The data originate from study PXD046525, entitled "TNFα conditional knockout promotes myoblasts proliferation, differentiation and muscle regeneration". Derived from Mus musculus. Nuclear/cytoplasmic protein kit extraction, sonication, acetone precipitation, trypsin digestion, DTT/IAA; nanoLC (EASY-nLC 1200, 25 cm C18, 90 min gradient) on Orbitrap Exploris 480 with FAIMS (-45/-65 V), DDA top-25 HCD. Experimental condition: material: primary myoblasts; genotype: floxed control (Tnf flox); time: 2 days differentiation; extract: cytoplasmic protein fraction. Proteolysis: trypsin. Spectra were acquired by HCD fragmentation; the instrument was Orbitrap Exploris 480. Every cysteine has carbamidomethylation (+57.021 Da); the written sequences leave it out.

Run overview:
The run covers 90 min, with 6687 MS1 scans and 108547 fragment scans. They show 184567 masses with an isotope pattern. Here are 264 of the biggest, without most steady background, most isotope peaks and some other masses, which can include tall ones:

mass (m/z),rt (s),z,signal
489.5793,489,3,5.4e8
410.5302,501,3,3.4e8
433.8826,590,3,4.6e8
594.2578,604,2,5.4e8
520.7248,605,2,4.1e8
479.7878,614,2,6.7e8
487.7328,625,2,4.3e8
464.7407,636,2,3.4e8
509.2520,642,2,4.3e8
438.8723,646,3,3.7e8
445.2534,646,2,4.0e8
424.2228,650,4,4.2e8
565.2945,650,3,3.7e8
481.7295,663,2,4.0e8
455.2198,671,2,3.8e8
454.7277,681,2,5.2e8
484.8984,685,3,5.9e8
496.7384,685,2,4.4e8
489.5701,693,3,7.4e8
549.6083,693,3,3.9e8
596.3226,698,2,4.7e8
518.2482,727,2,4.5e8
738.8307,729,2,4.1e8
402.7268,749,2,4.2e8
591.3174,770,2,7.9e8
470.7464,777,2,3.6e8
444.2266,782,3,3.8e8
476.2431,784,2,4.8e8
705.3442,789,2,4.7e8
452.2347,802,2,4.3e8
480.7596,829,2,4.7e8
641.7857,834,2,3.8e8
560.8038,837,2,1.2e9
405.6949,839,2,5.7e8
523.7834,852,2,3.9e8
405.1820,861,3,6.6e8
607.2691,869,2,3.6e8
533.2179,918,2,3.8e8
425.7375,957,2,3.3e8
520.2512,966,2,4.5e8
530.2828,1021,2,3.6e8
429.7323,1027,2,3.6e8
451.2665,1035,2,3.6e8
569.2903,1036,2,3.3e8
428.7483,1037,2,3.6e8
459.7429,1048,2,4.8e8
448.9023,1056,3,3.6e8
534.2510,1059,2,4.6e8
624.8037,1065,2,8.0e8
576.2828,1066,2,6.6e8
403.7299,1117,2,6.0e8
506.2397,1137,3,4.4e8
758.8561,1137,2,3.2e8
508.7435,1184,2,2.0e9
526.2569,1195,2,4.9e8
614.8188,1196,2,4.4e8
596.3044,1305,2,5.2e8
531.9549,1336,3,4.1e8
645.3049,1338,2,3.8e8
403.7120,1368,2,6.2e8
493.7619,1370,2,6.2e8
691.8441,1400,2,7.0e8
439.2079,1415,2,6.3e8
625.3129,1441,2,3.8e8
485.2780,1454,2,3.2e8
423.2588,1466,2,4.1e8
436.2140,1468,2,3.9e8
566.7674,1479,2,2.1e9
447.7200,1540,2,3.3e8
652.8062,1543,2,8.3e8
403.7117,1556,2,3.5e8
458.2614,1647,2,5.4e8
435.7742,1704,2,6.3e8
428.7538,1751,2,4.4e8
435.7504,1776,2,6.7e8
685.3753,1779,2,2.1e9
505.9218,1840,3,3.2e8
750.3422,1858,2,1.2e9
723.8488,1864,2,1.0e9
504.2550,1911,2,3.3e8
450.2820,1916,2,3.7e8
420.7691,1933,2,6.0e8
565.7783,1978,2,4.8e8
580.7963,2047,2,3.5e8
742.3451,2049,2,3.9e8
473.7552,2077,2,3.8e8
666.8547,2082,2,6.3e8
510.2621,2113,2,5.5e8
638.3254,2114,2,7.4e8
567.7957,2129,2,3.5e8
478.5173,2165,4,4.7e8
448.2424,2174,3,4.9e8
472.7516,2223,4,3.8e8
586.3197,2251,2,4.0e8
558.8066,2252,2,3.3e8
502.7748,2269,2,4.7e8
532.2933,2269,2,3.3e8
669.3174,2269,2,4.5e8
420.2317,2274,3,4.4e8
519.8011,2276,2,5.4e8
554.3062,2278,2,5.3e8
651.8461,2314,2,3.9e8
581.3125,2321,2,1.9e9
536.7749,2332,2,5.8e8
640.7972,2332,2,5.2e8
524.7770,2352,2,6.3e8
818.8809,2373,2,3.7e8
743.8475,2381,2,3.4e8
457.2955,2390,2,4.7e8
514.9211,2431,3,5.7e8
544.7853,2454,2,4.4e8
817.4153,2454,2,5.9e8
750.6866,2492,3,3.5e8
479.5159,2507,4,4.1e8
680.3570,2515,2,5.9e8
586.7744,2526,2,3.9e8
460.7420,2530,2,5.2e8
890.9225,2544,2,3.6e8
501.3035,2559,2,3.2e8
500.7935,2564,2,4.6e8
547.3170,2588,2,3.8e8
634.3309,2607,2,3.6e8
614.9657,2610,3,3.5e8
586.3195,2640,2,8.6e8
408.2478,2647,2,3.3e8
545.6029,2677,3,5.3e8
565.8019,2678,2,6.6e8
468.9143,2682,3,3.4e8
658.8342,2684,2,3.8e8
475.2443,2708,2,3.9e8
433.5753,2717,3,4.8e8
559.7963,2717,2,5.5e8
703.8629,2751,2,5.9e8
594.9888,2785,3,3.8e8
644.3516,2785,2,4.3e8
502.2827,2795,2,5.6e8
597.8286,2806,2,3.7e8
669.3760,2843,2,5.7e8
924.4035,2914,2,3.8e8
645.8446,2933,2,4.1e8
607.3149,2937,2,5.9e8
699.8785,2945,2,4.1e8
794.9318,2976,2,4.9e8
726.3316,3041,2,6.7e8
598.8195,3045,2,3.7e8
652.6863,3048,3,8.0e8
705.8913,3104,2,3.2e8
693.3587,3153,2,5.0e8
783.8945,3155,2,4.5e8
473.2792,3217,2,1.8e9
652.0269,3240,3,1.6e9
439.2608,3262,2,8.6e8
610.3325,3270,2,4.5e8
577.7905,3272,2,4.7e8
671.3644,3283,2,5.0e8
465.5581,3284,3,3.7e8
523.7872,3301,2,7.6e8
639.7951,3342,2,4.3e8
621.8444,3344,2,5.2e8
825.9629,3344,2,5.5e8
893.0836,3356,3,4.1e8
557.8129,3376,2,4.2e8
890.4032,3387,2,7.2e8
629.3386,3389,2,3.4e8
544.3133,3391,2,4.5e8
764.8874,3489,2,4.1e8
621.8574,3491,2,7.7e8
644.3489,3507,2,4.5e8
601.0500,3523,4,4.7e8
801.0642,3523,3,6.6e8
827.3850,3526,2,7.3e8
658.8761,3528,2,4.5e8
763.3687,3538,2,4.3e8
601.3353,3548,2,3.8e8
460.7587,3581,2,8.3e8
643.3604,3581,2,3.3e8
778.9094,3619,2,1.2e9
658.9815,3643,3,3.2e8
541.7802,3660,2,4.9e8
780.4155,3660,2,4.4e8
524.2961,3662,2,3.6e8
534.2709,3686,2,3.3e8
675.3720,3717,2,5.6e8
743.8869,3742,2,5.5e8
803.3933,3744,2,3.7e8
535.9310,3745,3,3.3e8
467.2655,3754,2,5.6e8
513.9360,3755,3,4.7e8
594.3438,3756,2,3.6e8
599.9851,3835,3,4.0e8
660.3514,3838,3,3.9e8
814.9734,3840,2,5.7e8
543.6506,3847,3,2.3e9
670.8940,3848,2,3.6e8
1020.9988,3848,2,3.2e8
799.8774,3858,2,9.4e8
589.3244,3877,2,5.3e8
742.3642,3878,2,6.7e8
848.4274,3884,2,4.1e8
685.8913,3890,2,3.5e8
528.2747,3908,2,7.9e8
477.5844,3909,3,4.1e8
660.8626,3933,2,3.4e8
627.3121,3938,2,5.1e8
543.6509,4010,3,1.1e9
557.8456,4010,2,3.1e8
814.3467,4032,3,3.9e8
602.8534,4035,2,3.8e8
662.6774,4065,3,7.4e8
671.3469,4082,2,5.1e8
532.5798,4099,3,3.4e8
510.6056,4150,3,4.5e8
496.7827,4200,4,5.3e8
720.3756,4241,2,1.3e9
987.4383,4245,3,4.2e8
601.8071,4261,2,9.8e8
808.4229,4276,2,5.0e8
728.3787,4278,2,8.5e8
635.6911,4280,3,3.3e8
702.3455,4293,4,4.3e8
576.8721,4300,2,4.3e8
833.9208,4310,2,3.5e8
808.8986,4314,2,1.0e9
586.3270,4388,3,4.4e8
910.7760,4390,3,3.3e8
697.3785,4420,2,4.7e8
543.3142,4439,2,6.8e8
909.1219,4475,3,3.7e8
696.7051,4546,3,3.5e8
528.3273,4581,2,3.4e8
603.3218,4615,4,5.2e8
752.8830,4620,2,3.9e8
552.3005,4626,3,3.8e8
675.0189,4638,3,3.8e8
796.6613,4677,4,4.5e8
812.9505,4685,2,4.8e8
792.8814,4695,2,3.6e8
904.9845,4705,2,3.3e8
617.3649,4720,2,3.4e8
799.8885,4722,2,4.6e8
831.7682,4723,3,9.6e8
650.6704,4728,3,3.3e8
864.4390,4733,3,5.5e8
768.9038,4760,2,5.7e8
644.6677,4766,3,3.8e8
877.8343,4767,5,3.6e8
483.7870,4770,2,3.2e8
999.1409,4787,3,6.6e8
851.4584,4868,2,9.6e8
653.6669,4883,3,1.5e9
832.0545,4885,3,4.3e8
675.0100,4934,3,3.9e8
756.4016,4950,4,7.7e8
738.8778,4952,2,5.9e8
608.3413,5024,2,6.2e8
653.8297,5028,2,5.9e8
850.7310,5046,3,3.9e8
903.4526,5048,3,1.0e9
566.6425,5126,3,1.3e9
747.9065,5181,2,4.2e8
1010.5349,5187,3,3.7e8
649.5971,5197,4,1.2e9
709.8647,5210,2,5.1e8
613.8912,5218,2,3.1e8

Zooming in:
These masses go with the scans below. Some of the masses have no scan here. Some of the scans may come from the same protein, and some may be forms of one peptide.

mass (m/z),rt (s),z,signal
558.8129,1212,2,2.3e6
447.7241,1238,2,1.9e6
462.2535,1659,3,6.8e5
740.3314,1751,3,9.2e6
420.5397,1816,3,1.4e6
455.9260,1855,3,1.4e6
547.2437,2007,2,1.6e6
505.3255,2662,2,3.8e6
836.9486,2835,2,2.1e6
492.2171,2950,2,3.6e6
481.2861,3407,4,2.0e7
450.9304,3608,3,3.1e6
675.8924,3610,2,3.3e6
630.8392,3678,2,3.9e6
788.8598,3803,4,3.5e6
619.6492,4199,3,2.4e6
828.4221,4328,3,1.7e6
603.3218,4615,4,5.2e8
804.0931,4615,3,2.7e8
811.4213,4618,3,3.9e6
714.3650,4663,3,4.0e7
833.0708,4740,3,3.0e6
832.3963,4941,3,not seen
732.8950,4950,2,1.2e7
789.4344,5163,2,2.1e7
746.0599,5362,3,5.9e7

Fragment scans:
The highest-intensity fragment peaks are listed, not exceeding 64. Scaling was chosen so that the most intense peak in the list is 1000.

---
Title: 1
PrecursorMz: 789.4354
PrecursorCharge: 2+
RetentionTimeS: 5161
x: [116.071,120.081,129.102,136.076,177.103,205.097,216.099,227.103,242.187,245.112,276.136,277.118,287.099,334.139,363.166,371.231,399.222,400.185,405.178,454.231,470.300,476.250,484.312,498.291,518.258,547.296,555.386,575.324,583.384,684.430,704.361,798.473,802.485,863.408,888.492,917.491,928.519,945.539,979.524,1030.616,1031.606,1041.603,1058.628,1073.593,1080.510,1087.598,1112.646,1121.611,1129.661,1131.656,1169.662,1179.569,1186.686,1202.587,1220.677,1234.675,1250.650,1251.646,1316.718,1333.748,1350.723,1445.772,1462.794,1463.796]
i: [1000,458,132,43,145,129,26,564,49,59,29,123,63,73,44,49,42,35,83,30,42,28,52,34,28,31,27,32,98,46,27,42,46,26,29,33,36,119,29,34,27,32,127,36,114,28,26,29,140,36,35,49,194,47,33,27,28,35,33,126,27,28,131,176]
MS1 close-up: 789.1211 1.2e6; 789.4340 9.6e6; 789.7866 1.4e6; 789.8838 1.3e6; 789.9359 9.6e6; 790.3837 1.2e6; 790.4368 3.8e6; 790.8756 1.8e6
Peak annotations: [(116.071, "y1 +P"), (245.112, "y2 +E"), (242.187, "b2 +LK"), (371.231, "b3 +E"), (484.312, "b4 +I"), (583.384, "b5 +V"), (684.430, "b6 +T"), (798.473, "b7 +N"), (945.539, "b8 +F"), (1058.628, "b9 +L"), (1129.661, "b10 +A"), (1186.686, "b11 +G"), (1333.748, "b12 +F"), (1462.794, "b13 +E"), (227.103, "y2-H2O"), (928.519, "b8-NH3"), (1041.603, "b9-NH3"), (1112.646, "b10-NH3"), (1169.662, "b11-NH3"), (1316.718, "b12-NH3"), (1445.772, "b13-NH3"), (555.386, "a5"), (177.103, "GF-CO internal"), (205.097, "GF internal"), (216.099, "TN internal"), (276.136, "AGF internal"), (277.118, "FE internal"), (334.139, "GFE internal"), (363.166, "TNF internal"), (405.178, "AGFE internal"), (470.300, "KEIV internal"), (476.250, "TNFL internal"), (120.081, "imm(F)"), (1463.796, "b13 M+1")]
Interpretation: LKEIVTNFLAGFEP
Certainty: 0.99
Could also be: none
From: ATP synthase F(1) complex subunit alpha, mitochondrial (Atp5f1a, Q03265)

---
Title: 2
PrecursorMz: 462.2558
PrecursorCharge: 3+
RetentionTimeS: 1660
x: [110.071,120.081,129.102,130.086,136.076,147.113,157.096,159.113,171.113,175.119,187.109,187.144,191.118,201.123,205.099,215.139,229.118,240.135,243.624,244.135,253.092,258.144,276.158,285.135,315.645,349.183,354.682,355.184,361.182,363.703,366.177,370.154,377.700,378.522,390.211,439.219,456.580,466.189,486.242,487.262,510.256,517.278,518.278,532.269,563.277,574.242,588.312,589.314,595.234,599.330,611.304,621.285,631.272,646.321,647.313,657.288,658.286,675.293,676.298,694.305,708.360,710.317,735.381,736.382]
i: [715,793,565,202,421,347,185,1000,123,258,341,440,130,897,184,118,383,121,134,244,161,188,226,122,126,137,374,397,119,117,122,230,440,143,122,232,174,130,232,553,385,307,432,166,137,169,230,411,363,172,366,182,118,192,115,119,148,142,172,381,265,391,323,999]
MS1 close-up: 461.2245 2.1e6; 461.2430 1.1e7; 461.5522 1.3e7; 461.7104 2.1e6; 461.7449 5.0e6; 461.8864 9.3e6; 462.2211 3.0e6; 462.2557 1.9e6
Peak annotations: [(175.119, "y1 +R"), (349.183, "y3 +SS"), (486.242, "y4 +H"), (243.624, "y4(2+)"), (599.330, "y5 +L"), (258.144, "b2 +KE"), (240.135, "b2-H2O"), (456.580, "precursor-NH3(3+)"), (110.071, "imm(H)")]
Interpretation: KESLQSLLHSSR
Certainty: 0.90
Could also be: none
From: Protein FAM91A1 (Fam91a1, Q3UVG3)

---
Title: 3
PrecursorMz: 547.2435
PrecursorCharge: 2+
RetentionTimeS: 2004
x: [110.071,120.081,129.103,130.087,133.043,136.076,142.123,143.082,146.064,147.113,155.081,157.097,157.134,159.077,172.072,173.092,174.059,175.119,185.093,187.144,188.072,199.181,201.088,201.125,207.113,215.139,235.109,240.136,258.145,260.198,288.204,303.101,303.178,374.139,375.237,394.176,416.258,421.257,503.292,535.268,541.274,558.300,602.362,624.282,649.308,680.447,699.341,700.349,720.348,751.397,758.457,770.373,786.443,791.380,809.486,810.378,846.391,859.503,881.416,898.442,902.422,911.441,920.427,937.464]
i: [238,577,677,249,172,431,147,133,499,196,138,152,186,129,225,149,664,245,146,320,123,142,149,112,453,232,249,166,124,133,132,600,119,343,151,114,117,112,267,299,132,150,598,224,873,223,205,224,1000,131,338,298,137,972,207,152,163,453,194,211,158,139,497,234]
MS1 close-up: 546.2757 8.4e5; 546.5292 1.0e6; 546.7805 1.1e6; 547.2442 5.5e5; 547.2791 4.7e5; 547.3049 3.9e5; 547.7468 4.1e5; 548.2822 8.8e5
Peak annotations: [(175.119, "y1 +R"), (288.204, "y2 +L"), (375.237, "y3 +S"), (535.268, "y4 +C"), (649.308, "y5 +N"), (720.348, "y6 +A"), (791.380, "y7 +A"), (920.427, "y8 +E"), (174.059, "b1 +[Acetyl]-M"), (303.101, "b2 +E"), (374.139, "b3 +A"), (902.422, "y8-H2O"), (146.064, "a1"), (133.043, "imm(C(cam))")]
Interpretation: [Acetyl]-MEAANCSLR
Certainty: 0.99
Could also be: none
From: NudC domain-containing protein 1 (Nudcd1, Q6PIP5)

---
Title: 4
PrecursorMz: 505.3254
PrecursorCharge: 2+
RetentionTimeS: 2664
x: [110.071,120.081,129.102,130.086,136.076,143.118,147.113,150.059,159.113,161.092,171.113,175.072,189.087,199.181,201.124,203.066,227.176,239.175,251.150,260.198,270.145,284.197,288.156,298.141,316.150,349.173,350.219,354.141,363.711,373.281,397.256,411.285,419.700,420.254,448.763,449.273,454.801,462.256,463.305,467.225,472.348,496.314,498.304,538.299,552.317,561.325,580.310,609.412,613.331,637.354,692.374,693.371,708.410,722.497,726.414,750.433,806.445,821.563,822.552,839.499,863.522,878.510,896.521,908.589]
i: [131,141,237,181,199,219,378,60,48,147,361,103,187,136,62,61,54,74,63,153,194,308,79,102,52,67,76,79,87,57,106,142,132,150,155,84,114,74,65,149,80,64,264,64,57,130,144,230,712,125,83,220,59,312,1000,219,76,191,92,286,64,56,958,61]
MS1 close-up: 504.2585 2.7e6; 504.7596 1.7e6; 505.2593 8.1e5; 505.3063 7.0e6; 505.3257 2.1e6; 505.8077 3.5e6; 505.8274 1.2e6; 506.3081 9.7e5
Peak annotations: [(147.113, "y1 +K"), (260.198, "y2 +I"), (373.281, "y3 +L"), (472.348, "y4 +V"), (609.412, "y5 +H"), (722.497, "y6 +L"), (821.563, "y7 +V"), (411.285, "y7(2+)"), (908.589, "y8 +S"), (454.801, "y8(2+)"), (189.087, "b2 +TS"), (288.156, "b3 +V"), (538.299, "b5 +LH"), (129.102, "y1-H2O"), (130.086, "y1-NH3"), (270.145, "b3-H2O"), (161.092, "a2"), (496.314, "precursor-H2O(2+)"), (350.219, "VLH internal"), (463.305, "LHVL internal"), (110.071, "imm(H)")]
Interpretation: TSVLHVLIK
Certainty: 0.99
Could also be: none
From: Pyruvate dehydrogenase phosphatase regulatory subunit, mitochondrial (Pdpr, Q7TSQ8)

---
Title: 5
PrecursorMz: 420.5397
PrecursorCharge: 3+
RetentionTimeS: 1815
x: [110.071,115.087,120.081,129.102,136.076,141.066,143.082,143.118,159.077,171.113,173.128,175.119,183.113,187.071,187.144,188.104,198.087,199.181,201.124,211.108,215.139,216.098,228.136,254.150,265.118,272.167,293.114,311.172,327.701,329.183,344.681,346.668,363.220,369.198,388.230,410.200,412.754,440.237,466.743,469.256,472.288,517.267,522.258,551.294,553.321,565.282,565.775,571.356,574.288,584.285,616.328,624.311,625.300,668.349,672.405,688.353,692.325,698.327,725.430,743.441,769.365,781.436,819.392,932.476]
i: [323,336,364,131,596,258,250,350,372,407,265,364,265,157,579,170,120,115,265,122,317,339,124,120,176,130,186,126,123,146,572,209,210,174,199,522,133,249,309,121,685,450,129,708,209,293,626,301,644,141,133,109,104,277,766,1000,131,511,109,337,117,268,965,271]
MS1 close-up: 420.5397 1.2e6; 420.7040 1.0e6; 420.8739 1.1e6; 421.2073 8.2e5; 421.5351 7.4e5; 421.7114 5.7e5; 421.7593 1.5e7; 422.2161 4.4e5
Peak annotations: [(175.119, "y1 +R"), (369.198, "y3 +GH"), (440.237, "y4 +A"), (553.321, "y5 +I"), (668.349, "y6 +D"), (781.436, "y7 +I"), (187.071, "b2 +GE"), (159.077, "a2"), (110.071, "imm(H)"), (136.076, "imm(Y)")]
Interpretation: GEYEIDIAGHR
Certainty: 0.99
Could also be: none
From: Pyruvate dehydrogenase phosphatase regulatory subunit, mitochondrial (Pdpr, Q7TSQ8)
Apparently also in the isolation window: INTLMHYNVR (3+), giving b2 228.136, b3 329.183, y3 388.230, y4 551.294, y5 688.353, y6 819.392, y7 932.476

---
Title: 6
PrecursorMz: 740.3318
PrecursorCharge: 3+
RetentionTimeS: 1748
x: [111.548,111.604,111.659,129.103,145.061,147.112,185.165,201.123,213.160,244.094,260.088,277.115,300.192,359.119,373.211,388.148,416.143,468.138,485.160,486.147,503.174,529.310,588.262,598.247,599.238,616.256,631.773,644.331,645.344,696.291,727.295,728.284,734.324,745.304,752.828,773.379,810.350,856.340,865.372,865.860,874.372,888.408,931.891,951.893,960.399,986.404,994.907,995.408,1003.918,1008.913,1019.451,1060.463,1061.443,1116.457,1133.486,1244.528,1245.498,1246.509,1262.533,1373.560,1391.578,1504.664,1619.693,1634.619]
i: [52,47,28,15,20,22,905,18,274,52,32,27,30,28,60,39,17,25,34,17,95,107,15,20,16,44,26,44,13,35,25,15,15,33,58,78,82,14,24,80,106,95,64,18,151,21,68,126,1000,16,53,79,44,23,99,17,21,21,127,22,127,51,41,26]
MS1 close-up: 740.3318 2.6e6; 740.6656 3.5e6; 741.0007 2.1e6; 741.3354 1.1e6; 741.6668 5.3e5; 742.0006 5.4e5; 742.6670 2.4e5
Peak annotations: [(147.112, "y1 +K"), (373.211, "y3 +PE"), (529.310, "y4 +R"), (644.331, "y5 +D"), (773.379, "y6 +E"), (888.408, "y7 +D"), (1019.451, "y8 +M"), (1133.486, "y9 +N"), (1262.533, "y10 +E"), (631.773, "y10(2+)"), (1391.578, "y11 +E"), (696.291, "y11(2+)"), (1504.664, "y12 +L"), (752.828, "y12(2+)"), (1619.693, "y13 +D"), (810.350, "y13(2+)"), (874.372, "y14(2+) +Q"), (931.891, "y15(2+) +D"), (960.399, "y16(2+) +G"), (1003.918, "y17(2+) +S"), (1060.463, "y18(2+) +I"), (213.160, "b2 +VI"), (300.192, "b3 +S"), (129.103, "y1-H2O"), (1116.457, "y9-NH3"), (1244.528, "y10-H2O"), (1245.498, "y10-NH3"), (1373.560, "y11-H2O"), (865.372, "y14-H2O(2+)"), (865.860, "y14-NH3(2+)"), (951.893, "y16-NH3(2+)"), (994.907, "y17-H2O(2+)"), (995.408, "y17-NH3(2+)"), (185.165, "a2"), (734.324, "precursor-H2O(3+)"), (145.061, "SG internal"), (201.123, "IS internal"), (244.094, "DQ internal"), (260.088, "SGD internal"), (359.119, "DQD internal"), (388.148, "SGDQ internal"), (416.143, "GDQD internal"), (1246.509, "y10-NH3 M+1")]
Interpretation: VISGDQDLEENMDEDRPEK
Certainty: 0.99
Could also be: none
From: NudC domain-containing protein 1 (Nudcd1, Q6PIP5)

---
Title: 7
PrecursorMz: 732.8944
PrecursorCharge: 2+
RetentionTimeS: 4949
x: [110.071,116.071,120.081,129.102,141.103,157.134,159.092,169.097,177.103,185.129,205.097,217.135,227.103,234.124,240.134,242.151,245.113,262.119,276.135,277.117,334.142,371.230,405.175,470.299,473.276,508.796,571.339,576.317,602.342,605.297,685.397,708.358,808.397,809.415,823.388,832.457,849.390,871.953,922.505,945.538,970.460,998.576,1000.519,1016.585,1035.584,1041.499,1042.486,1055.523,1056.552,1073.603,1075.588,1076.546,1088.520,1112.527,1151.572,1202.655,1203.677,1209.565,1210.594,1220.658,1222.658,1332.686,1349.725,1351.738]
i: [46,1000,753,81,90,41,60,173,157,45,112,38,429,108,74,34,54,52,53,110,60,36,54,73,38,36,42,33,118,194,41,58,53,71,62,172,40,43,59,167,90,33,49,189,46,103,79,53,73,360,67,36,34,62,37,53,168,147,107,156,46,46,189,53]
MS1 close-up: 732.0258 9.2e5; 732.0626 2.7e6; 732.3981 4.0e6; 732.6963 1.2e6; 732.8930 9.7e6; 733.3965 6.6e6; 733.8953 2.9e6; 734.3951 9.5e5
Against scan 1, this peptide measures about 113.08 Da lighter. Shared peaks include scan 1's y1 and y2. Shifted by that mass: that scan's b4 to 371.230 (b3 here), b5 to 470.299 (b4 here), b6 to 571.339 (b5 here), b7 to 685.397 (b6 here), b8 to 832.457 (b7 here).
Peak annotations: [(116.071, "y1 +P"), (245.113, "y2 +E"), (371.230, "b3 +KEI"), (470.299, "b4 +V"), (571.339, "b5 +T"), (685.397, "b6 +N"), (832.457, "b7 +F"), (945.538, "b8 +L"), (473.276, "b8(2+)"), (1016.585, "b9 +A"), (508.796, "b9(2+)"), (1073.603, "b10 +G"), (1220.658, "b11 +F"), (1349.725, "b12 +E"), (227.103, "y2-H2O"), (1076.546, "y10-H2O"), (240.134, "b2-H2O"), (998.576, "b9-H2O"), (1202.655, "b11-H2O"), (1332.686, "b12-NH3"), (157.134, "LA-CO internal"), (177.103, "GF-CO internal"), (185.129, "LA internal"), (205.097, "GF internal"), (234.124, "NF-CO internal"), (242.151, "LAG internal"), (262.119, "NF internal"), (276.135, "AGF internal"), (277.117, "FE internal"), (334.142, "GFE internal"), (120.081, "imm(F)")]
Interpretation: KEIVTNFLAGFEP
Certainty: 0.99
Could also be: none
From: ATP synthase F(1) complex subunit alpha, mitochondrial (Atp5f1a, Q03265)

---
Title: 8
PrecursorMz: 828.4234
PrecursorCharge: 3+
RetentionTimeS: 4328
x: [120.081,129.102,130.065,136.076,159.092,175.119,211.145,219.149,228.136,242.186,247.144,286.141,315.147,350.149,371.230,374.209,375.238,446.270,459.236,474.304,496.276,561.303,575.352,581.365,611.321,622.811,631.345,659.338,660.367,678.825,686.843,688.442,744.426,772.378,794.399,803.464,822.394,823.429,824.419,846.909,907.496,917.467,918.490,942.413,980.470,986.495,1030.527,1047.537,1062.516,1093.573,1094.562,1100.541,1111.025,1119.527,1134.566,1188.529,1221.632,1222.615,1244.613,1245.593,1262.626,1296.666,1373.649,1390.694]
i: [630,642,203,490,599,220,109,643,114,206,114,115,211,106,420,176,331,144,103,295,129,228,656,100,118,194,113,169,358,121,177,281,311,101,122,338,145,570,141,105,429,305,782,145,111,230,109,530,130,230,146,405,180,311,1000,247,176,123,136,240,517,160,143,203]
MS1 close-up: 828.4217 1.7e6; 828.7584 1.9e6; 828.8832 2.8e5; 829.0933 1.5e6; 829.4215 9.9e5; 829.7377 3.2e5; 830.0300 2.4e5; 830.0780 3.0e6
Peak annotations: [(175.119, "y1 +R"), (375.238, "y3 +TV"), (474.304, "y4 +V"), (575.352, "y5 +T"), (688.442, "y6 +L"), (803.464, "y7 +D"), (918.490, "y8 +D"), (1047.537, "y9 +E"), (1134.566, "y10 +S"), (1262.626, "y11 +Q"), (1390.694, "y12 +Q"), (242.186, "b2 +IK"), (371.230, "b3 +E"), (581.365, "b5 +PL"), (744.426, "b6 +Y"), (907.496, "b7 +Y"), (1093.573, "b8 +W"), (1221.632, "b9 +Q"), (611.321, "b9(2+)"), (1244.613, "y11-H2O"), (1245.593, "y11-NH3"), (622.811, "y11-H2O(2+)"), (1373.649, "y12-NH3"), (686.843, "y12-H2O(2+)"), (211.145, "PL internal"), (315.147, "WQ internal"), (350.149, "YW internal"), (374.209, "PLY internal"), (136.076, "imm(Y)"), (159.092, "imm(W)")]
Interpretation: IKEPLYYWQQSEDDLTVTVR
Certainty: 0.99
Could also be: none
From: a variant or close relative of NudC domain-containing protein 1 (Nudcd1, Q6PIP5)
Apparently also in the isolation window: FVDGLM[Oxidation]IHSGDPVNYYVDTAVR (3+), giving b2 247.144, y4 446.270, y5 561.303, y6 660.367, y7 823.429, y8 986.495, y9 1100.541, y11 1296.666

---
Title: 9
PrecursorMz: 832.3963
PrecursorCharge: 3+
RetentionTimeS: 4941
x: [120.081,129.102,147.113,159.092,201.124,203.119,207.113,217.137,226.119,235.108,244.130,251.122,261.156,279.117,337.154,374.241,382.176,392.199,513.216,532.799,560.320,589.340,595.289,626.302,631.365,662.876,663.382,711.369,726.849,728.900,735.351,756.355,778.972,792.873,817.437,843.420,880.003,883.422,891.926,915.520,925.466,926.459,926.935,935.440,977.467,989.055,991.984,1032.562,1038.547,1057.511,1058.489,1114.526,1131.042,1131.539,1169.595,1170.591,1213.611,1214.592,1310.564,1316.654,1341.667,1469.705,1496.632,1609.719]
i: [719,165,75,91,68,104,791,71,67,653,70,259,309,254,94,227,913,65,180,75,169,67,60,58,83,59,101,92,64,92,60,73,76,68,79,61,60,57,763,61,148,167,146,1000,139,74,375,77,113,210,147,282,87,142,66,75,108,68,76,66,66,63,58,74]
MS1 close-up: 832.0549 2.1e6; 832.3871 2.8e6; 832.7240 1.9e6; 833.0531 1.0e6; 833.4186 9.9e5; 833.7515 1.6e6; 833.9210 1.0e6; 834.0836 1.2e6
Peak annotations: [(147.113, "y1 +K"), (261.156, "y2 +N"), (374.241, "y3 +L"), (560.320, "y4 +W"), (631.365, "y5 +A"), (817.437, "y6 +W"), (977.467, "y7 +C"), (1114.526, "y8 +H"), (1341.667, "y10 +QV"), (1469.705, "y11 +Q"), (792.873, "y12(2+) +D"), (891.926, "y14(2+) +PT"), (935.440, "y15(2+) +S"), (991.984, "y16(2+) +I"), (1057.511, "y17(2+) +M"), (1131.042, "y18(2+) +F"), (235.108, "b2 +SF"), (382.176, "b3 +F"), (513.216, "b4 +M"), (626.302, "b5 +I"), (129.102, "y1-H2O"), (244.130, "y2-NH3"), (726.849, "y11-NH3(2+)"), (926.935, "y15-NH3(2+)"), (207.113, "a2"), (201.124, "IS internal"), (251.122, "FM-CO internal"), (279.117, "FM internal"), (392.199, "FMI internal"), (120.081, "imm(F)"), (159.092, "imm(W)"), (1131.539, "y18(2+) M+1")]
Interpretation: SFFMISPTDQQVHCWAWLNK
Certainty: 0.99
Could also be: none
From: Pyruvate dehydrogenase phosphatase regulatory subunit, mitochondrial (Pdpr, Q7TSQ8)

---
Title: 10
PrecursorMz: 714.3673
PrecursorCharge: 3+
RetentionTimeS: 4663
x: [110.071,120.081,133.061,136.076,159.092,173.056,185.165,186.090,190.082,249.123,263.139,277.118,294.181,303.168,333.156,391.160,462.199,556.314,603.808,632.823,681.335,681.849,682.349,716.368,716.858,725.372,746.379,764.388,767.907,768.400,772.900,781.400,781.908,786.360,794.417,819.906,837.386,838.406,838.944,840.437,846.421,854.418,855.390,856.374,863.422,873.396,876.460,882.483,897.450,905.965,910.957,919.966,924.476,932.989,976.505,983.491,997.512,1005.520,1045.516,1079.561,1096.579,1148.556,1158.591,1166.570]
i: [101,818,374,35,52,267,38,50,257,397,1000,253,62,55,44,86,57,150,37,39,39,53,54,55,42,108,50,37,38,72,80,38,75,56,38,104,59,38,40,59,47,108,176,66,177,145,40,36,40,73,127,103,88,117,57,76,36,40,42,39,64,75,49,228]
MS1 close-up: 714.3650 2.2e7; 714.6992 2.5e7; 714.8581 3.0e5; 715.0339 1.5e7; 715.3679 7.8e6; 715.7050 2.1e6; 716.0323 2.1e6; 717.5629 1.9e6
Peak annotations: [(133.061, "y1 +N"), (190.082, "y2 +G"), (303.168, "y3 +L"), (768.400, "y7"), (983.491, "y9 +SQ"), (1096.579, "y10 +I"), (932.989, "y17(2+)"), (997.512, "y18(2+) +E"), (277.118, "b2 +FE"), (391.160, "b3 +N"), (462.199, "b4 +A"), (1045.516, "b9"), (1158.591, "b10 +I"), (819.906, "b14(2+)"), (863.422, "b15(2+) +S"), (919.966, "b16(2+) +L"), (976.505, "b17(2+) +L"), (173.056, "y2-NH3"), (924.476, "y17-NH3(2+)"), (854.418, "b15-H2O(2+)"), (910.957, "b16-H2O(2+)"), (249.123, "a2"), (333.156, "NAF internal"), (110.071, "imm(H)"), (120.081, "imm(F)")]
Interpretation: FENAFLSHVISQHQSLLGN
Certainty: 0.99
Could also be: none
From: ATP synthase F(1) complex subunit alpha, mitochondrial (Atp5f1a, Q03265)

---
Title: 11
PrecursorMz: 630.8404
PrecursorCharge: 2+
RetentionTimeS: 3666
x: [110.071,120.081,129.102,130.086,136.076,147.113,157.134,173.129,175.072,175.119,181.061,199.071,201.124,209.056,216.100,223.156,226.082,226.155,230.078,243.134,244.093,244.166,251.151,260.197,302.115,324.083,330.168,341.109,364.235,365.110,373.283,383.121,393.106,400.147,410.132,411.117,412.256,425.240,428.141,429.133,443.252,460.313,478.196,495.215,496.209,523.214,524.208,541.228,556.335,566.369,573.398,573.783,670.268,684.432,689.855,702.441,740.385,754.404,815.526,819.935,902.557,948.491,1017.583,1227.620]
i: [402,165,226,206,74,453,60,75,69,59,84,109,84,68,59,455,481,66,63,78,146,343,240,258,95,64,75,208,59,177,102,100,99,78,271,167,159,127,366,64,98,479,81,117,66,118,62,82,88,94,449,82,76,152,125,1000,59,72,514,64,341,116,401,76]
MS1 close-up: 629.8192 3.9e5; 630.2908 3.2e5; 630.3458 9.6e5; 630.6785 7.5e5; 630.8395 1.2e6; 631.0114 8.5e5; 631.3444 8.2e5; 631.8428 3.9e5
Peak annotations: [(147.113, "y1 +K"), (260.197, "y2 +I"), (373.283, "y3 +L"), (460.313, "y4 +S"), (573.398, "y5 +I"), (702.441, "y6 +E"), (815.526, "y7 +L"), (902.557, "y8 +S"), (1017.583, "y9 +D"), (244.093, "b2 +EN"), (129.102, "y1-H2O"), (130.086, "y1-NH3"), (684.432, "y6-H2O"), (226.082, "b2-H2O"), (341.109, "b3-H2O"), (428.141, "b4-H2O"), (541.228, "b5-H2O"), (670.268, "b6-H2O"), (216.100, "a2"), (173.129, "SL-CO internal"), (201.124, "SL internal"), (230.078, "ND internal"), (243.134, "LE internal"), (330.168, "SLE internal"), (443.252, "SLEI internal")]
Interpretation: ENDSLEISLIK
Certainty: 0.99
Could also be: none
From: NudC domain-containing protein 1 (Nudcd1, Q6PIP5)

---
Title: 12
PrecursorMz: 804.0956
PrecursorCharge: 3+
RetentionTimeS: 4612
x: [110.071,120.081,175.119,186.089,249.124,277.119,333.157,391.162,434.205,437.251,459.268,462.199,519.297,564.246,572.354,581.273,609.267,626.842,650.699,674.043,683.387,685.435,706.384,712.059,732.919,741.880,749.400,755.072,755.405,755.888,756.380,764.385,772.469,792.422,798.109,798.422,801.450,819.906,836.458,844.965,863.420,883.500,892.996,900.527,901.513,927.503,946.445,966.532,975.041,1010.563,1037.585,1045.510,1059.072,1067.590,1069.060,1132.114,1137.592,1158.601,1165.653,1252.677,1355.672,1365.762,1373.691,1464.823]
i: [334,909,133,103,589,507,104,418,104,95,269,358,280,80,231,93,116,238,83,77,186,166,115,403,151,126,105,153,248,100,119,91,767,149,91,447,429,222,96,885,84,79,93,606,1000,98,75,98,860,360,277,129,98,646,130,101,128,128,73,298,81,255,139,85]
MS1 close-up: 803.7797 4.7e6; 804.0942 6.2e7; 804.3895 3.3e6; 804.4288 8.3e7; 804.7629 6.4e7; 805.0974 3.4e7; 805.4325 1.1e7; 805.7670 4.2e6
Compared with scan 10, this peptide measures about 269.18 Da heavier. Shared peaks include that scan's b2, b3, b4, b9, b10, b14(2+) and b15(2+). Moved by the same mass: scan 10's y2 to 459.268 (y4 here), y3 to 572.354 (y5 here), y7 to 1037.585 (y9 here), y9 to 1252.677 (y11 here), y10 to 1365.762 (y12 here).
Peak annotations: [(175.119, "y1 +R"), (459.268, "y4 +GNI"), (572.354, "y5 +L"), (685.435, "y6 +L"), (772.469, "y7 +S"), (900.527, "y8 +Q"), (1037.585, "y9 +H"), (519.297, "y9(2+)"), (1165.653, "y10 +Q"), (1252.677, "y11 +S"), (626.842, "y11(2+)"), (1365.762, "y12 +I"), (683.387, "y12(2+)"), (1464.823, "y13 +V"), (732.919, "y13(2+)"), (801.450, "y14(2+) +H"), (844.965, "y15(2+) +S"), (901.513, "y16(2+) +L"), (975.041, "y17(2+) +F"), (1010.563, "y18(2+) +A"), (674.043, "y18(3+)"), (1067.590, "y19(2+) +N"), (712.059, "y19(3+)"), (1132.114, "y20(2+) +E"), (755.072, "y20(3+)"), (277.119, "b2 +FE"), (391.162, "b3 +N"), (462.199, "b4 +A"), (609.267, "b5 +F"), (946.445, "b8 +LSH"), (1045.510, "b9 +V"), (1158.601, "b10 +I"), (1373.691, "b12 +SQ"), (819.906, "b14(2+) +HQ"), (863.420, "b15(2+) +S"), (883.500, "y8-NH3"), (836.458, "y15-NH3(2+)"), (892.996, "y16-NH3(2+)"), (966.532, "y17-NH3(2+)"), (1059.072, "y19-NH3(2+)"), (1355.672, "b12-H2O"), (249.124, "a2"), (434.205, "a4"), (581.273, "a5"), (798.422, "precursor-NH3(3+)"), (186.089, "NA internal"), (333.157, "NAF internal"), (437.251, "LSHV internal"), (110.071, "imm(H)"), (120.081, "imm(F)"), (755.405, "y20(3+) M+1")]
Interpretation: FENAFLSHVISQHQSLLGNIR
Certainty: 0.99
Could also be: none
From: ATP synthase F(1) complex subunit alpha, mitochondrial (Atp5f1a, Q03265)

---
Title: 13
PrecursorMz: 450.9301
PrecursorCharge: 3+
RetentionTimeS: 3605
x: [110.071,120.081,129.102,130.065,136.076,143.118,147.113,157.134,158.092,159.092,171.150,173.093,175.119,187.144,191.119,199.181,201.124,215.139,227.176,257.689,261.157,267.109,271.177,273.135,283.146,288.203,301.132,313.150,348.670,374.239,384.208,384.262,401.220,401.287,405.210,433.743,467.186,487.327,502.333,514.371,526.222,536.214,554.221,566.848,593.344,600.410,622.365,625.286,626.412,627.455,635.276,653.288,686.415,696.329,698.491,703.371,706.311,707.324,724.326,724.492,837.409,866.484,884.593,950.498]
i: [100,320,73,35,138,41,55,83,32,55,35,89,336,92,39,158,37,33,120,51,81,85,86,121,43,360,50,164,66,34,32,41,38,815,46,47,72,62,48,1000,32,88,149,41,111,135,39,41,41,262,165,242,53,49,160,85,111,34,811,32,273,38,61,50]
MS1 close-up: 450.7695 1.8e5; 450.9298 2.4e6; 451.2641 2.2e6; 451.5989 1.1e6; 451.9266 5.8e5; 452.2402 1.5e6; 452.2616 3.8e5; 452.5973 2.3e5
Peak annotations: [(175.119, "y1 +R"), (288.203, "y2 +L"), (401.287, "y3 +L"), (514.371, "y4 +L"), (257.689, "y4(2+)"), (627.455, "y5 +I"), (698.491, "y6 +A"), (884.593, "y8 +SV"), (467.186, "b4"), (554.221, "b5 +S"), (653.288, "b6 +V"), (724.326, "b7 +A"), (837.409, "b8 +I"), (950.498, "b9 +L"), (158.092, "y1-NH3"), (271.177, "y2-NH3"), (384.262, "y3-NH3"), (566.848, "y10-H2O(2+)"), (536.214, "b5-H2O"), (635.276, "b6-H2O"), (706.311, "b7-H2O"), (173.093, "a2"), (696.329, "a7"), (199.181, "IL-CO internal"), (227.176, "IL internal"), (267.109, "EH internal"), (110.071, "imm(H)")]
Interpretation: AEEHSVAILLLR
Certainty: 0.99
Could also be: none
From: NudC domain-containing protein 1 (Nudcd1, Q6PIP5)

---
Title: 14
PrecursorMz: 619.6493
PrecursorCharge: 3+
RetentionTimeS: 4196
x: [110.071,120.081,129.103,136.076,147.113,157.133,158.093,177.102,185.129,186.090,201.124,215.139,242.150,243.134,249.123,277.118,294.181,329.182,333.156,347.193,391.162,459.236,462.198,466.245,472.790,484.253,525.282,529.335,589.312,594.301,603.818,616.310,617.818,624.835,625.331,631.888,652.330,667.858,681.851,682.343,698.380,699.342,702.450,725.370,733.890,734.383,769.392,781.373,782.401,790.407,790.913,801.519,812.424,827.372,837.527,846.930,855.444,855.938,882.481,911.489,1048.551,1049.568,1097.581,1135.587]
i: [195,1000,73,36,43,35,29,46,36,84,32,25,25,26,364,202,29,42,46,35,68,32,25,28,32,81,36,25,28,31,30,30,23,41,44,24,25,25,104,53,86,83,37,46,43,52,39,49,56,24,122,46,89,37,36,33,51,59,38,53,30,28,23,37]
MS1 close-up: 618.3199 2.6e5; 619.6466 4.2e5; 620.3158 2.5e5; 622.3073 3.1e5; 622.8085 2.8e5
Relative to scan 10, this peptide measures about 284.15 Da lighter. The peaks in common include scan 10's b2, b3 and b4. Moved by the same mass, divided by the ion's charge: scan 10's y7 to 484.253 (y4 here), y9 to 699.342 (y6 here), y10 to 812.424 (y7 here), y17(2+) to 790.913 (y14(2+) here), y18(2+) to 855.444 (y15(2+) here).
Peak annotations: [(347.193, "y3 +QSL"), (484.253, "y4 +H"), (699.342, "y6 +SQ"), (812.424, "y7 +I"), (911.489, "y8 +V"), (1048.551, "y9 +H"), (1135.587, "y10 +S"), (624.835, "y11(2+) +L"), (698.380, "y12(2+) +F"), (733.890, "y13(2+) +A"), (790.913, "y14(2+) +N"), (855.444, "y15(2+) +E"), (277.118, "b2 +FE"), (391.162, "b3 +N"), (462.198, "b4 +A"), (201.124, "y2-H2O"), (329.182, "y3-H2O"), (466.245, "y4-H2O"), (594.301, "y5-H2O"), (725.370, "y13-NH3(2+)"), (782.401, "y14-NH3(2+)"), (846.930, "y15-NH3(2+)"), (249.123, "a2"), (333.156, "NAF internal"), (110.071, "imm(H)"), (120.081, "imm(F)"), (625.331, "y11(2+) M+1"), (855.938, "y15(2+) M+1")]
Interpretation: FENAFLSHVISQHQSL
Certainty: 0.99
Could also be: none
From: ATP synthase F(1) complex subunit alpha, mitochondrial (Atp5f1a, Q03265)

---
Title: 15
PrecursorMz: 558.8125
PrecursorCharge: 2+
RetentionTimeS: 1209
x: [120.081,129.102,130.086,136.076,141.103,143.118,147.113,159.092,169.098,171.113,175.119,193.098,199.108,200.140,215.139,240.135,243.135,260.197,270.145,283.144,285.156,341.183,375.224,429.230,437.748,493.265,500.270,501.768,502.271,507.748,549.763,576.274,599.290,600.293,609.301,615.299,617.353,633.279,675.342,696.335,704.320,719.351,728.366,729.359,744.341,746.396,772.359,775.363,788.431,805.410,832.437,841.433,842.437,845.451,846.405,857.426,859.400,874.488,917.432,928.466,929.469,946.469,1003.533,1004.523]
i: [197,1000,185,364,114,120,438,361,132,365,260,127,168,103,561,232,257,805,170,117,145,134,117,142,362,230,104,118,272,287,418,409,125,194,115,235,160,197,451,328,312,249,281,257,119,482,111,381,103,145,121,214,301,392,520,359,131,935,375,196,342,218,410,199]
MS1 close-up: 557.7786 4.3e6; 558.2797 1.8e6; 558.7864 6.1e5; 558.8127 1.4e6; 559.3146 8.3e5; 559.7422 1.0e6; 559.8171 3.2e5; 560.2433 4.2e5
Peak annotations: [(147.113, "y1 +K"), (260.197, "y2 +L"), (375.224, "y3 +D"), (617.353, "y5 +EL"), (746.396, "y6 +E"), (874.488, "y7 +K"), (437.748, "y7(2+)"), (1003.533, "y8 +E"), (502.271, "y8(2+)"), (243.135, "b2 +IE"), (500.270, "b4 +KE"), (857.426, "b7 +ELD"), (129.102, "y1-H2O"), (130.086, "y1-NH3"), (493.265, "y8-H2O(2+)"), (215.139, "a2")]
Interpretation: IEKEELDLK
Certainty: 0.99
Could also be: none
From: NudC domain-containing protein 1 (Nudcd1, Q6PIP5)

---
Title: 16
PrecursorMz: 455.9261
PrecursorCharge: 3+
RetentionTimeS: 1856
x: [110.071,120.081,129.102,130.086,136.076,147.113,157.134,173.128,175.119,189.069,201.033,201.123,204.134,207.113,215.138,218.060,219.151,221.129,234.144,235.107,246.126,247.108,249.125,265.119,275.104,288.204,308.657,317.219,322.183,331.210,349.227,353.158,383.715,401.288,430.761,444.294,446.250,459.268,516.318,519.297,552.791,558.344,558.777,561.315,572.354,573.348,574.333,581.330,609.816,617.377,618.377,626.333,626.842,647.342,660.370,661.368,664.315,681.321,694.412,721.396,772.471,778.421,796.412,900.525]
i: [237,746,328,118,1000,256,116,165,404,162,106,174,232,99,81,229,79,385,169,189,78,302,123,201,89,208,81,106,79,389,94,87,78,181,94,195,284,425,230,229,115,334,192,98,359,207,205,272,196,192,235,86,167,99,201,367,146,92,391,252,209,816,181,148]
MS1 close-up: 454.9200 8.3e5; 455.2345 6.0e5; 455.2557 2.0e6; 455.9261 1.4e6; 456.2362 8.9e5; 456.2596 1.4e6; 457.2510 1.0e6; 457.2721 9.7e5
Compared with scan 12, this peptide measures about 1044.51 Da lighter. The peaks in common include scan 12's y1, y4, y5, y7, y8, y9(2+) and y11(2+).
Peak annotations: [(175.119, "y1 +R"), (288.204, "y2 +I"), (459.268, "y4 +GN"), (572.354, "y5 +L"), (772.471, "y7 +SL"), (900.525, "y8 +Q"), (519.297, "y9(2+) +H"), (626.842, "y11(2+) +SQ"), (201.123, "b2 +IS"), (664.315, "b6-NH3"), (173.128, "a2"), (353.158, "SQH internal"), (110.071, "imm(H)")]
Interpretation: ISQHQSLLGNIR
Certainty: 0.99
Could also be: none
From: ATP synthase F(1) complex subunit alpha, mitochondrial (Atp5f1a, Q03265)

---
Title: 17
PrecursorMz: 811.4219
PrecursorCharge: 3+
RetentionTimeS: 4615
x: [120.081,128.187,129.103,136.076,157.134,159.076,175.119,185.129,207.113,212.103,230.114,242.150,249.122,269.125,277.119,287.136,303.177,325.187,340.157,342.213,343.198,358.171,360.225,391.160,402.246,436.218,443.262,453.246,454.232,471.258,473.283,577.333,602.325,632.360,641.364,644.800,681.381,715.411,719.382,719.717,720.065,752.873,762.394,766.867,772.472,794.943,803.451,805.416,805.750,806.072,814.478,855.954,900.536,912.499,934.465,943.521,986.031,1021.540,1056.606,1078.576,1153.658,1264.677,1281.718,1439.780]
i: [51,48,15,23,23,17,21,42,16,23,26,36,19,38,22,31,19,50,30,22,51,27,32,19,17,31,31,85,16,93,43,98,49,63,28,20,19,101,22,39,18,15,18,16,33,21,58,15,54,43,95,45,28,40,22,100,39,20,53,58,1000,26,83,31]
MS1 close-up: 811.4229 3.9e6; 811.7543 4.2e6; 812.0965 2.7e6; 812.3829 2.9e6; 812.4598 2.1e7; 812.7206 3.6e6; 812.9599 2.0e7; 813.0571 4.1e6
Peak annotations: nothing assigned
Interpretation: unidentified

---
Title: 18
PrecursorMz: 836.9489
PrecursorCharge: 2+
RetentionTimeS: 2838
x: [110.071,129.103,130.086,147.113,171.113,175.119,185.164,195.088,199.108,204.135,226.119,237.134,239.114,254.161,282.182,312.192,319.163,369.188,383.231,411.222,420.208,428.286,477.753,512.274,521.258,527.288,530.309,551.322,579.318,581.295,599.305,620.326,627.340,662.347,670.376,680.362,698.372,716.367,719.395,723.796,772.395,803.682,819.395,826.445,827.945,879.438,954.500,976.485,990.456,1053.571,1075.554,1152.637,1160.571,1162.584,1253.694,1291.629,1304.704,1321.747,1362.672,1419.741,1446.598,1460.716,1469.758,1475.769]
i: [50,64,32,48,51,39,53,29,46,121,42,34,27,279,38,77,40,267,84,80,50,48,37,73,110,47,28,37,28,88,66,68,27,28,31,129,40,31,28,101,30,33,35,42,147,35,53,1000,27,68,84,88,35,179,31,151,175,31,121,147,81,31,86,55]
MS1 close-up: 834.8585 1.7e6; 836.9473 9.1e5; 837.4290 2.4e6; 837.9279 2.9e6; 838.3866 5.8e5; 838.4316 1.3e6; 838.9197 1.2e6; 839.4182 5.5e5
Peak annotations: [(147.113, "y1 +K"), (204.135, "y2 +G"), (319.163, "y3 +D"), (420.208, "y4 +T"), (521.258, "y5 +T"), (620.326, "y6 +V"), (719.395, "y7 +V"), (1304.704, "y13"), (1419.741, "y14 +N[Deamidated]"), (254.161, "b2 +RP"), (369.188, "b3 +N[Deamidated]"), (826.445, "b8"), (954.500, "b9 +Q"), (477.753, "b9(2+)"), (1053.571, "b10 +V"), (527.288, "b10(2+)"), (1152.637, "b11 +V"), (1253.694, "b12 +T"), (627.340, "b12(2+)"), (1469.758, "b14 +TD"), (129.103, "y1-H2O"), (130.086, "y1-NH3"), (237.134, "b2-NH3"), (827.945, "precursor-H2O(2+)")]
Interpretation: RPN[Deamidated]SGSLIQVVTTDGK
Certainty: 0.99
Could also be: none
From: Dihydropteridine reductase (Qdpr, Q8BVI4)

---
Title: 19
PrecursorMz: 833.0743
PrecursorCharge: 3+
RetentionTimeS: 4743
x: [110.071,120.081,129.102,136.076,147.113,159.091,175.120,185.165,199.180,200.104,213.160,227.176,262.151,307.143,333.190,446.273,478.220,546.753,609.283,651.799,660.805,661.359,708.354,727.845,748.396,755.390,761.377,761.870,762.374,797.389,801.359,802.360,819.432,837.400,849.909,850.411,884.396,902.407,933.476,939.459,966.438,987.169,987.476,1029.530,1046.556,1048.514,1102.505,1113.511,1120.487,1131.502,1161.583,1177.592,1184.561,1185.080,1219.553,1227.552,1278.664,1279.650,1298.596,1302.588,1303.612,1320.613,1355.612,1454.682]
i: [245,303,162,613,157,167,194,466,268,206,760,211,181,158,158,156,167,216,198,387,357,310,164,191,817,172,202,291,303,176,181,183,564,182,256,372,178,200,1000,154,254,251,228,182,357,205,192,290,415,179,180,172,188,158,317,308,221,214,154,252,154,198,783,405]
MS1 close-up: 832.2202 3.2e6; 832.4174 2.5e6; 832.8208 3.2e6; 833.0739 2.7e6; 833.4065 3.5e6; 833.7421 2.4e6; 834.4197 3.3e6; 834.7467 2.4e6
Peak annotations: [(175.120, "y1 +R"), (262.151, "y2 +S"), (333.190, "y3 +A"), (446.273, "y4 +L"), (661.359, "y6 +SQ"), (748.396, "y7 +S"), (819.432, "y8 +A"), (933.476, "y9 +N"), (1046.556, "y10 +L"), (1177.592, "y11 +M"), (1278.664, "y12 +T"), (1120.487, "b9"), (1219.553, "b10 +V"), (1320.613, "b11 +T"), (660.805, "b11(2+)"), (1029.530, "y10-NH3"), (762.374, "y14-NH3(2+)"), (1302.588, "b11-H2O"), (651.799, "b11-H2O(2+)"), (110.071, "imm(H)"), (120.081, "imm(F)"), (136.076, "imm(Y)")]
Interpretation: VDLQHFCGYVTMLNASSQLASR
Certainty: 0.98
Could also be: none
From: Protein FAM91A1 (Fam91a1, Q3UVG3)
Apparently also in the isolation window: VLVGANFEEVAFDEK (2+), giving y1 147.113, b2 213.160, y6 708.354, y7 837.400, y8 966.438, y9 1113.511, y10 1227.552, y11 1298.596, y12 1355.612, y13 1454.682

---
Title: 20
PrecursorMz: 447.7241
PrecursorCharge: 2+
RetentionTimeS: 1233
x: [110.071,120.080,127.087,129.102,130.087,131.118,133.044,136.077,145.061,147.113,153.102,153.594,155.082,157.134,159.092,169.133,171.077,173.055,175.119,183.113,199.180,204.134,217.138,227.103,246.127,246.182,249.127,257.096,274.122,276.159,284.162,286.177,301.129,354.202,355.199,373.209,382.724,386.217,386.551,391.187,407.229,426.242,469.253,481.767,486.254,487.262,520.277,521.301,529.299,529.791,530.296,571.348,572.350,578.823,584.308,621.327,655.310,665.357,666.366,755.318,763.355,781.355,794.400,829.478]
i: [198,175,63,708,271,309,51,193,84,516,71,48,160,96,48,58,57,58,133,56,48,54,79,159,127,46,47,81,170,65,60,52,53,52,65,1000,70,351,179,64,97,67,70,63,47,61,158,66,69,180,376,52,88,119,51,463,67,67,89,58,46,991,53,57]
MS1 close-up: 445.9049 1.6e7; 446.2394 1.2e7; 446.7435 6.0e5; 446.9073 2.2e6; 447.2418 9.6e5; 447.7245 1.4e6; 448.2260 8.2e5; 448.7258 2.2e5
Peak annotations: [(147.113, "y1 +K"), (276.159, "y2 +E"), (373.209, "y3 +P"), (520.277, "y4 +F"), (621.327, "y5 +T"), (781.355, "y6 +C"), (274.122, "b2 +IC"), (129.102, "y1-H2O"), (130.087, "y1-NH3"), (355.199, "y3-H2O"), (246.127, "a2"), (227.103, "PE internal"), (120.080, "imm(F)"), (133.044, "imm(C(cam))")]
Interpretation: ICTFPEK
Certainty: 0.99
Could also be: none
From: Protein FAM91A1 (Fam91a1, Q3UVG3)

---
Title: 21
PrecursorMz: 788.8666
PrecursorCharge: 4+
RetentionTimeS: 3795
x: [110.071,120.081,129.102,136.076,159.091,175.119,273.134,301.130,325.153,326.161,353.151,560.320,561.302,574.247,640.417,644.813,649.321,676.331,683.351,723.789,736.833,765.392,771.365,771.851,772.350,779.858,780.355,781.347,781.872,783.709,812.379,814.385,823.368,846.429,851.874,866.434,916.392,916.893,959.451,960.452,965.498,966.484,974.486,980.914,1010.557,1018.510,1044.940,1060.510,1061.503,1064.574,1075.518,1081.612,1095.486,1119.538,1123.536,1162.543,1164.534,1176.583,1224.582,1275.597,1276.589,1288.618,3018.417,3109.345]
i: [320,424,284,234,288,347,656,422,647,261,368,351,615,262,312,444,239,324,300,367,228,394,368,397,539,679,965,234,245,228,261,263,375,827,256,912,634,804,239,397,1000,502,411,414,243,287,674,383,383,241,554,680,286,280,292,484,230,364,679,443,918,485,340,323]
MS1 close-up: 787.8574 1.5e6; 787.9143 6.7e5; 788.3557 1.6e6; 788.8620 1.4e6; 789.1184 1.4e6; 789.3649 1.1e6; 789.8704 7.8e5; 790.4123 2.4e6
Peak annotations: [(175.119, "y1 +R"), (765.392, "y6"), (866.434, "y7 +T"), (965.498, "y8 +V"), (1064.574, "y9 +V"), (1162.543, "y20(2+)"), (823.368, "b14(2+)"), (851.874, "b15(2+) +G"), (916.392, "b16(2+) +E"), (980.914, "b17(2+) +E"), (1044.940, "b18(2+) +Q"), (110.071, "imm(H)"), (120.081, "imm(F)"), (136.076, "imm(Y)"), (916.893, "b16(2+) M+1")]
Interpretation: HVCLGYVHNFSEDSGEEQVVTTDFINR
Certainty: 0.90
Could also be: none
From: Pyruvate dehydrogenase phosphatase regulatory subunit, mitochondrial (Pdpr, Q7TSQ8)

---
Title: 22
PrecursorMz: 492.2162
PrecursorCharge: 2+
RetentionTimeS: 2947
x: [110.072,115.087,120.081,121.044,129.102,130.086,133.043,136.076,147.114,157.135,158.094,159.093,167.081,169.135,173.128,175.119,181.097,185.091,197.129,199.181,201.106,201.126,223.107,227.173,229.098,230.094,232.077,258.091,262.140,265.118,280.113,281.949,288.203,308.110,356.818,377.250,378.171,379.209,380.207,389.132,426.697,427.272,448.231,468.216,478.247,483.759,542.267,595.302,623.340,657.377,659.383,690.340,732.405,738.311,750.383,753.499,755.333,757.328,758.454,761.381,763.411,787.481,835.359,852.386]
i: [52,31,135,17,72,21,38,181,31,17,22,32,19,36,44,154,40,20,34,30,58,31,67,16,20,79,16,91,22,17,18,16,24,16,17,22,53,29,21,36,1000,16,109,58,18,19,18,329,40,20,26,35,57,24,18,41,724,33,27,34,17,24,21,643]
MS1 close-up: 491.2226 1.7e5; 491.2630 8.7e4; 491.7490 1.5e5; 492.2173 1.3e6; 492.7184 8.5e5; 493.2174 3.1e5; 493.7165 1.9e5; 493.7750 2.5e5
Peak annotations: [(175.119, "y1 +R"), (288.203, "y2 +L"), (448.231, "y3 +C"), (595.302, "y4 +F"), (755.333, "y5 +C"), (378.171, "y5(2+)"), (852.386, "y6 +P"), (426.697, "y6(2+)"), (229.098, "b2 +MP"), (389.132, "b3 +C"), (158.094, "y1-NH3"), (738.311, "y5-NH3"), (835.359, "y6-NH3"), (201.106, "a2"), (230.094, "PC-CO internal"), (258.091, "PC internal"), (120.081, "imm(F)"), (133.043, "imm(C(cam))")]
Interpretation: MPCFCLR
Certainty: 0.99
Could also be: none
From: NudC domain-containing protein 1 (Nudcd1, Q6PIP5)

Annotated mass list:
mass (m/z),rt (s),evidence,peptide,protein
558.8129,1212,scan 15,IEKEELDLK,Nudcd1
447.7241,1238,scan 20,ICTFPEK,Fam91a1
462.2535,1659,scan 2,KESLQSLLHSSR,Fam91a1
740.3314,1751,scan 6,VISGDQDLEENMDEDRPEK,Nudcd1
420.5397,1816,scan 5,GEYEIDIAGHR,Pdpr
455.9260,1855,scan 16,ISQHQSLLGNIR,Atp5f1a
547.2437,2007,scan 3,[Acetyl]-MEAANCSLR,Nudcd1
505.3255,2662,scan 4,TSVLHVLIK,Pdpr
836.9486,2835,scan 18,RPN[Deamidated]SGSLIQVVTTDGK,Qdpr
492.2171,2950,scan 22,MPCFCLR,Nudcd1
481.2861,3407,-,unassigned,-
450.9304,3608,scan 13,AEEHSVAILLLR,Nudcd1
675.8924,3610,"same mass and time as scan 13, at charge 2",AEEHSVAILLLR,Nudcd1
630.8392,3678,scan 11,ENDSLEISLIK,Nudcd1
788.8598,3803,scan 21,HVCLGYVHNFSEDSGEEQVVTTDFINR,Pdpr
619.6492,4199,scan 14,FENAFLSHVISQHQSL,Atp5f1a
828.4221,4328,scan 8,IKEPLYYWQQSEDDLTVTVR,a variant or close relative of Nudcd1
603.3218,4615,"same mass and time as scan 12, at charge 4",FENAFLSHVISQHQSLLGNIR,Atp5f1a
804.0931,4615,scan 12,FENAFLSHVISQHQSLLGNIR,Atp5f1a
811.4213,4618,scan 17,unassigned,-
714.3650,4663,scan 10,FENAFLSHVISQHQSLLGN,Atp5f1a
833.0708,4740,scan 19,VDLQHFCGYVTMLNASSQLASR,Fam91a1
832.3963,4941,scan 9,SFFMISPTDQQVHCWAWLNK,Pdpr
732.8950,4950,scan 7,KEIVTNFLAGFEP,Atp5f1a
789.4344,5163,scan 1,LKEIVTNFLAGFEP,Atp5f1a
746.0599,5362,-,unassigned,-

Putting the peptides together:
- Scans 1, 7, 10, 12, 14 and 16: 6 peptides of ATP synthase F(1) complex subunit alpha, mitochondrial (Atp5f1a, Q03265). These scans cover residues 507-527 and 540-553 of its 553 residues.
- Scans 2, 19 and 20: 3 peptides of Protein FAM91A1 (Fam91a1, Q3UVG3). These scans cover residues 184-190, 647-668 and 752-763 of its 837 residues.
- Scans 3, 6, 8, 11, 13, 15 and 22: 7 peptides of NudC domain-containing protein 1 (Nudcd1, Q6PIP5) or of its close relatives.
- Scans 4, 5, 9 and 21: 4 peptides of Pyruvate dehydrogenase phosphatase regulatory subunit, mitochondrial (Pdpr, Q7TSQ8). These scans cover residues 209-217, 584-603 and 810-847 of its 878 residues.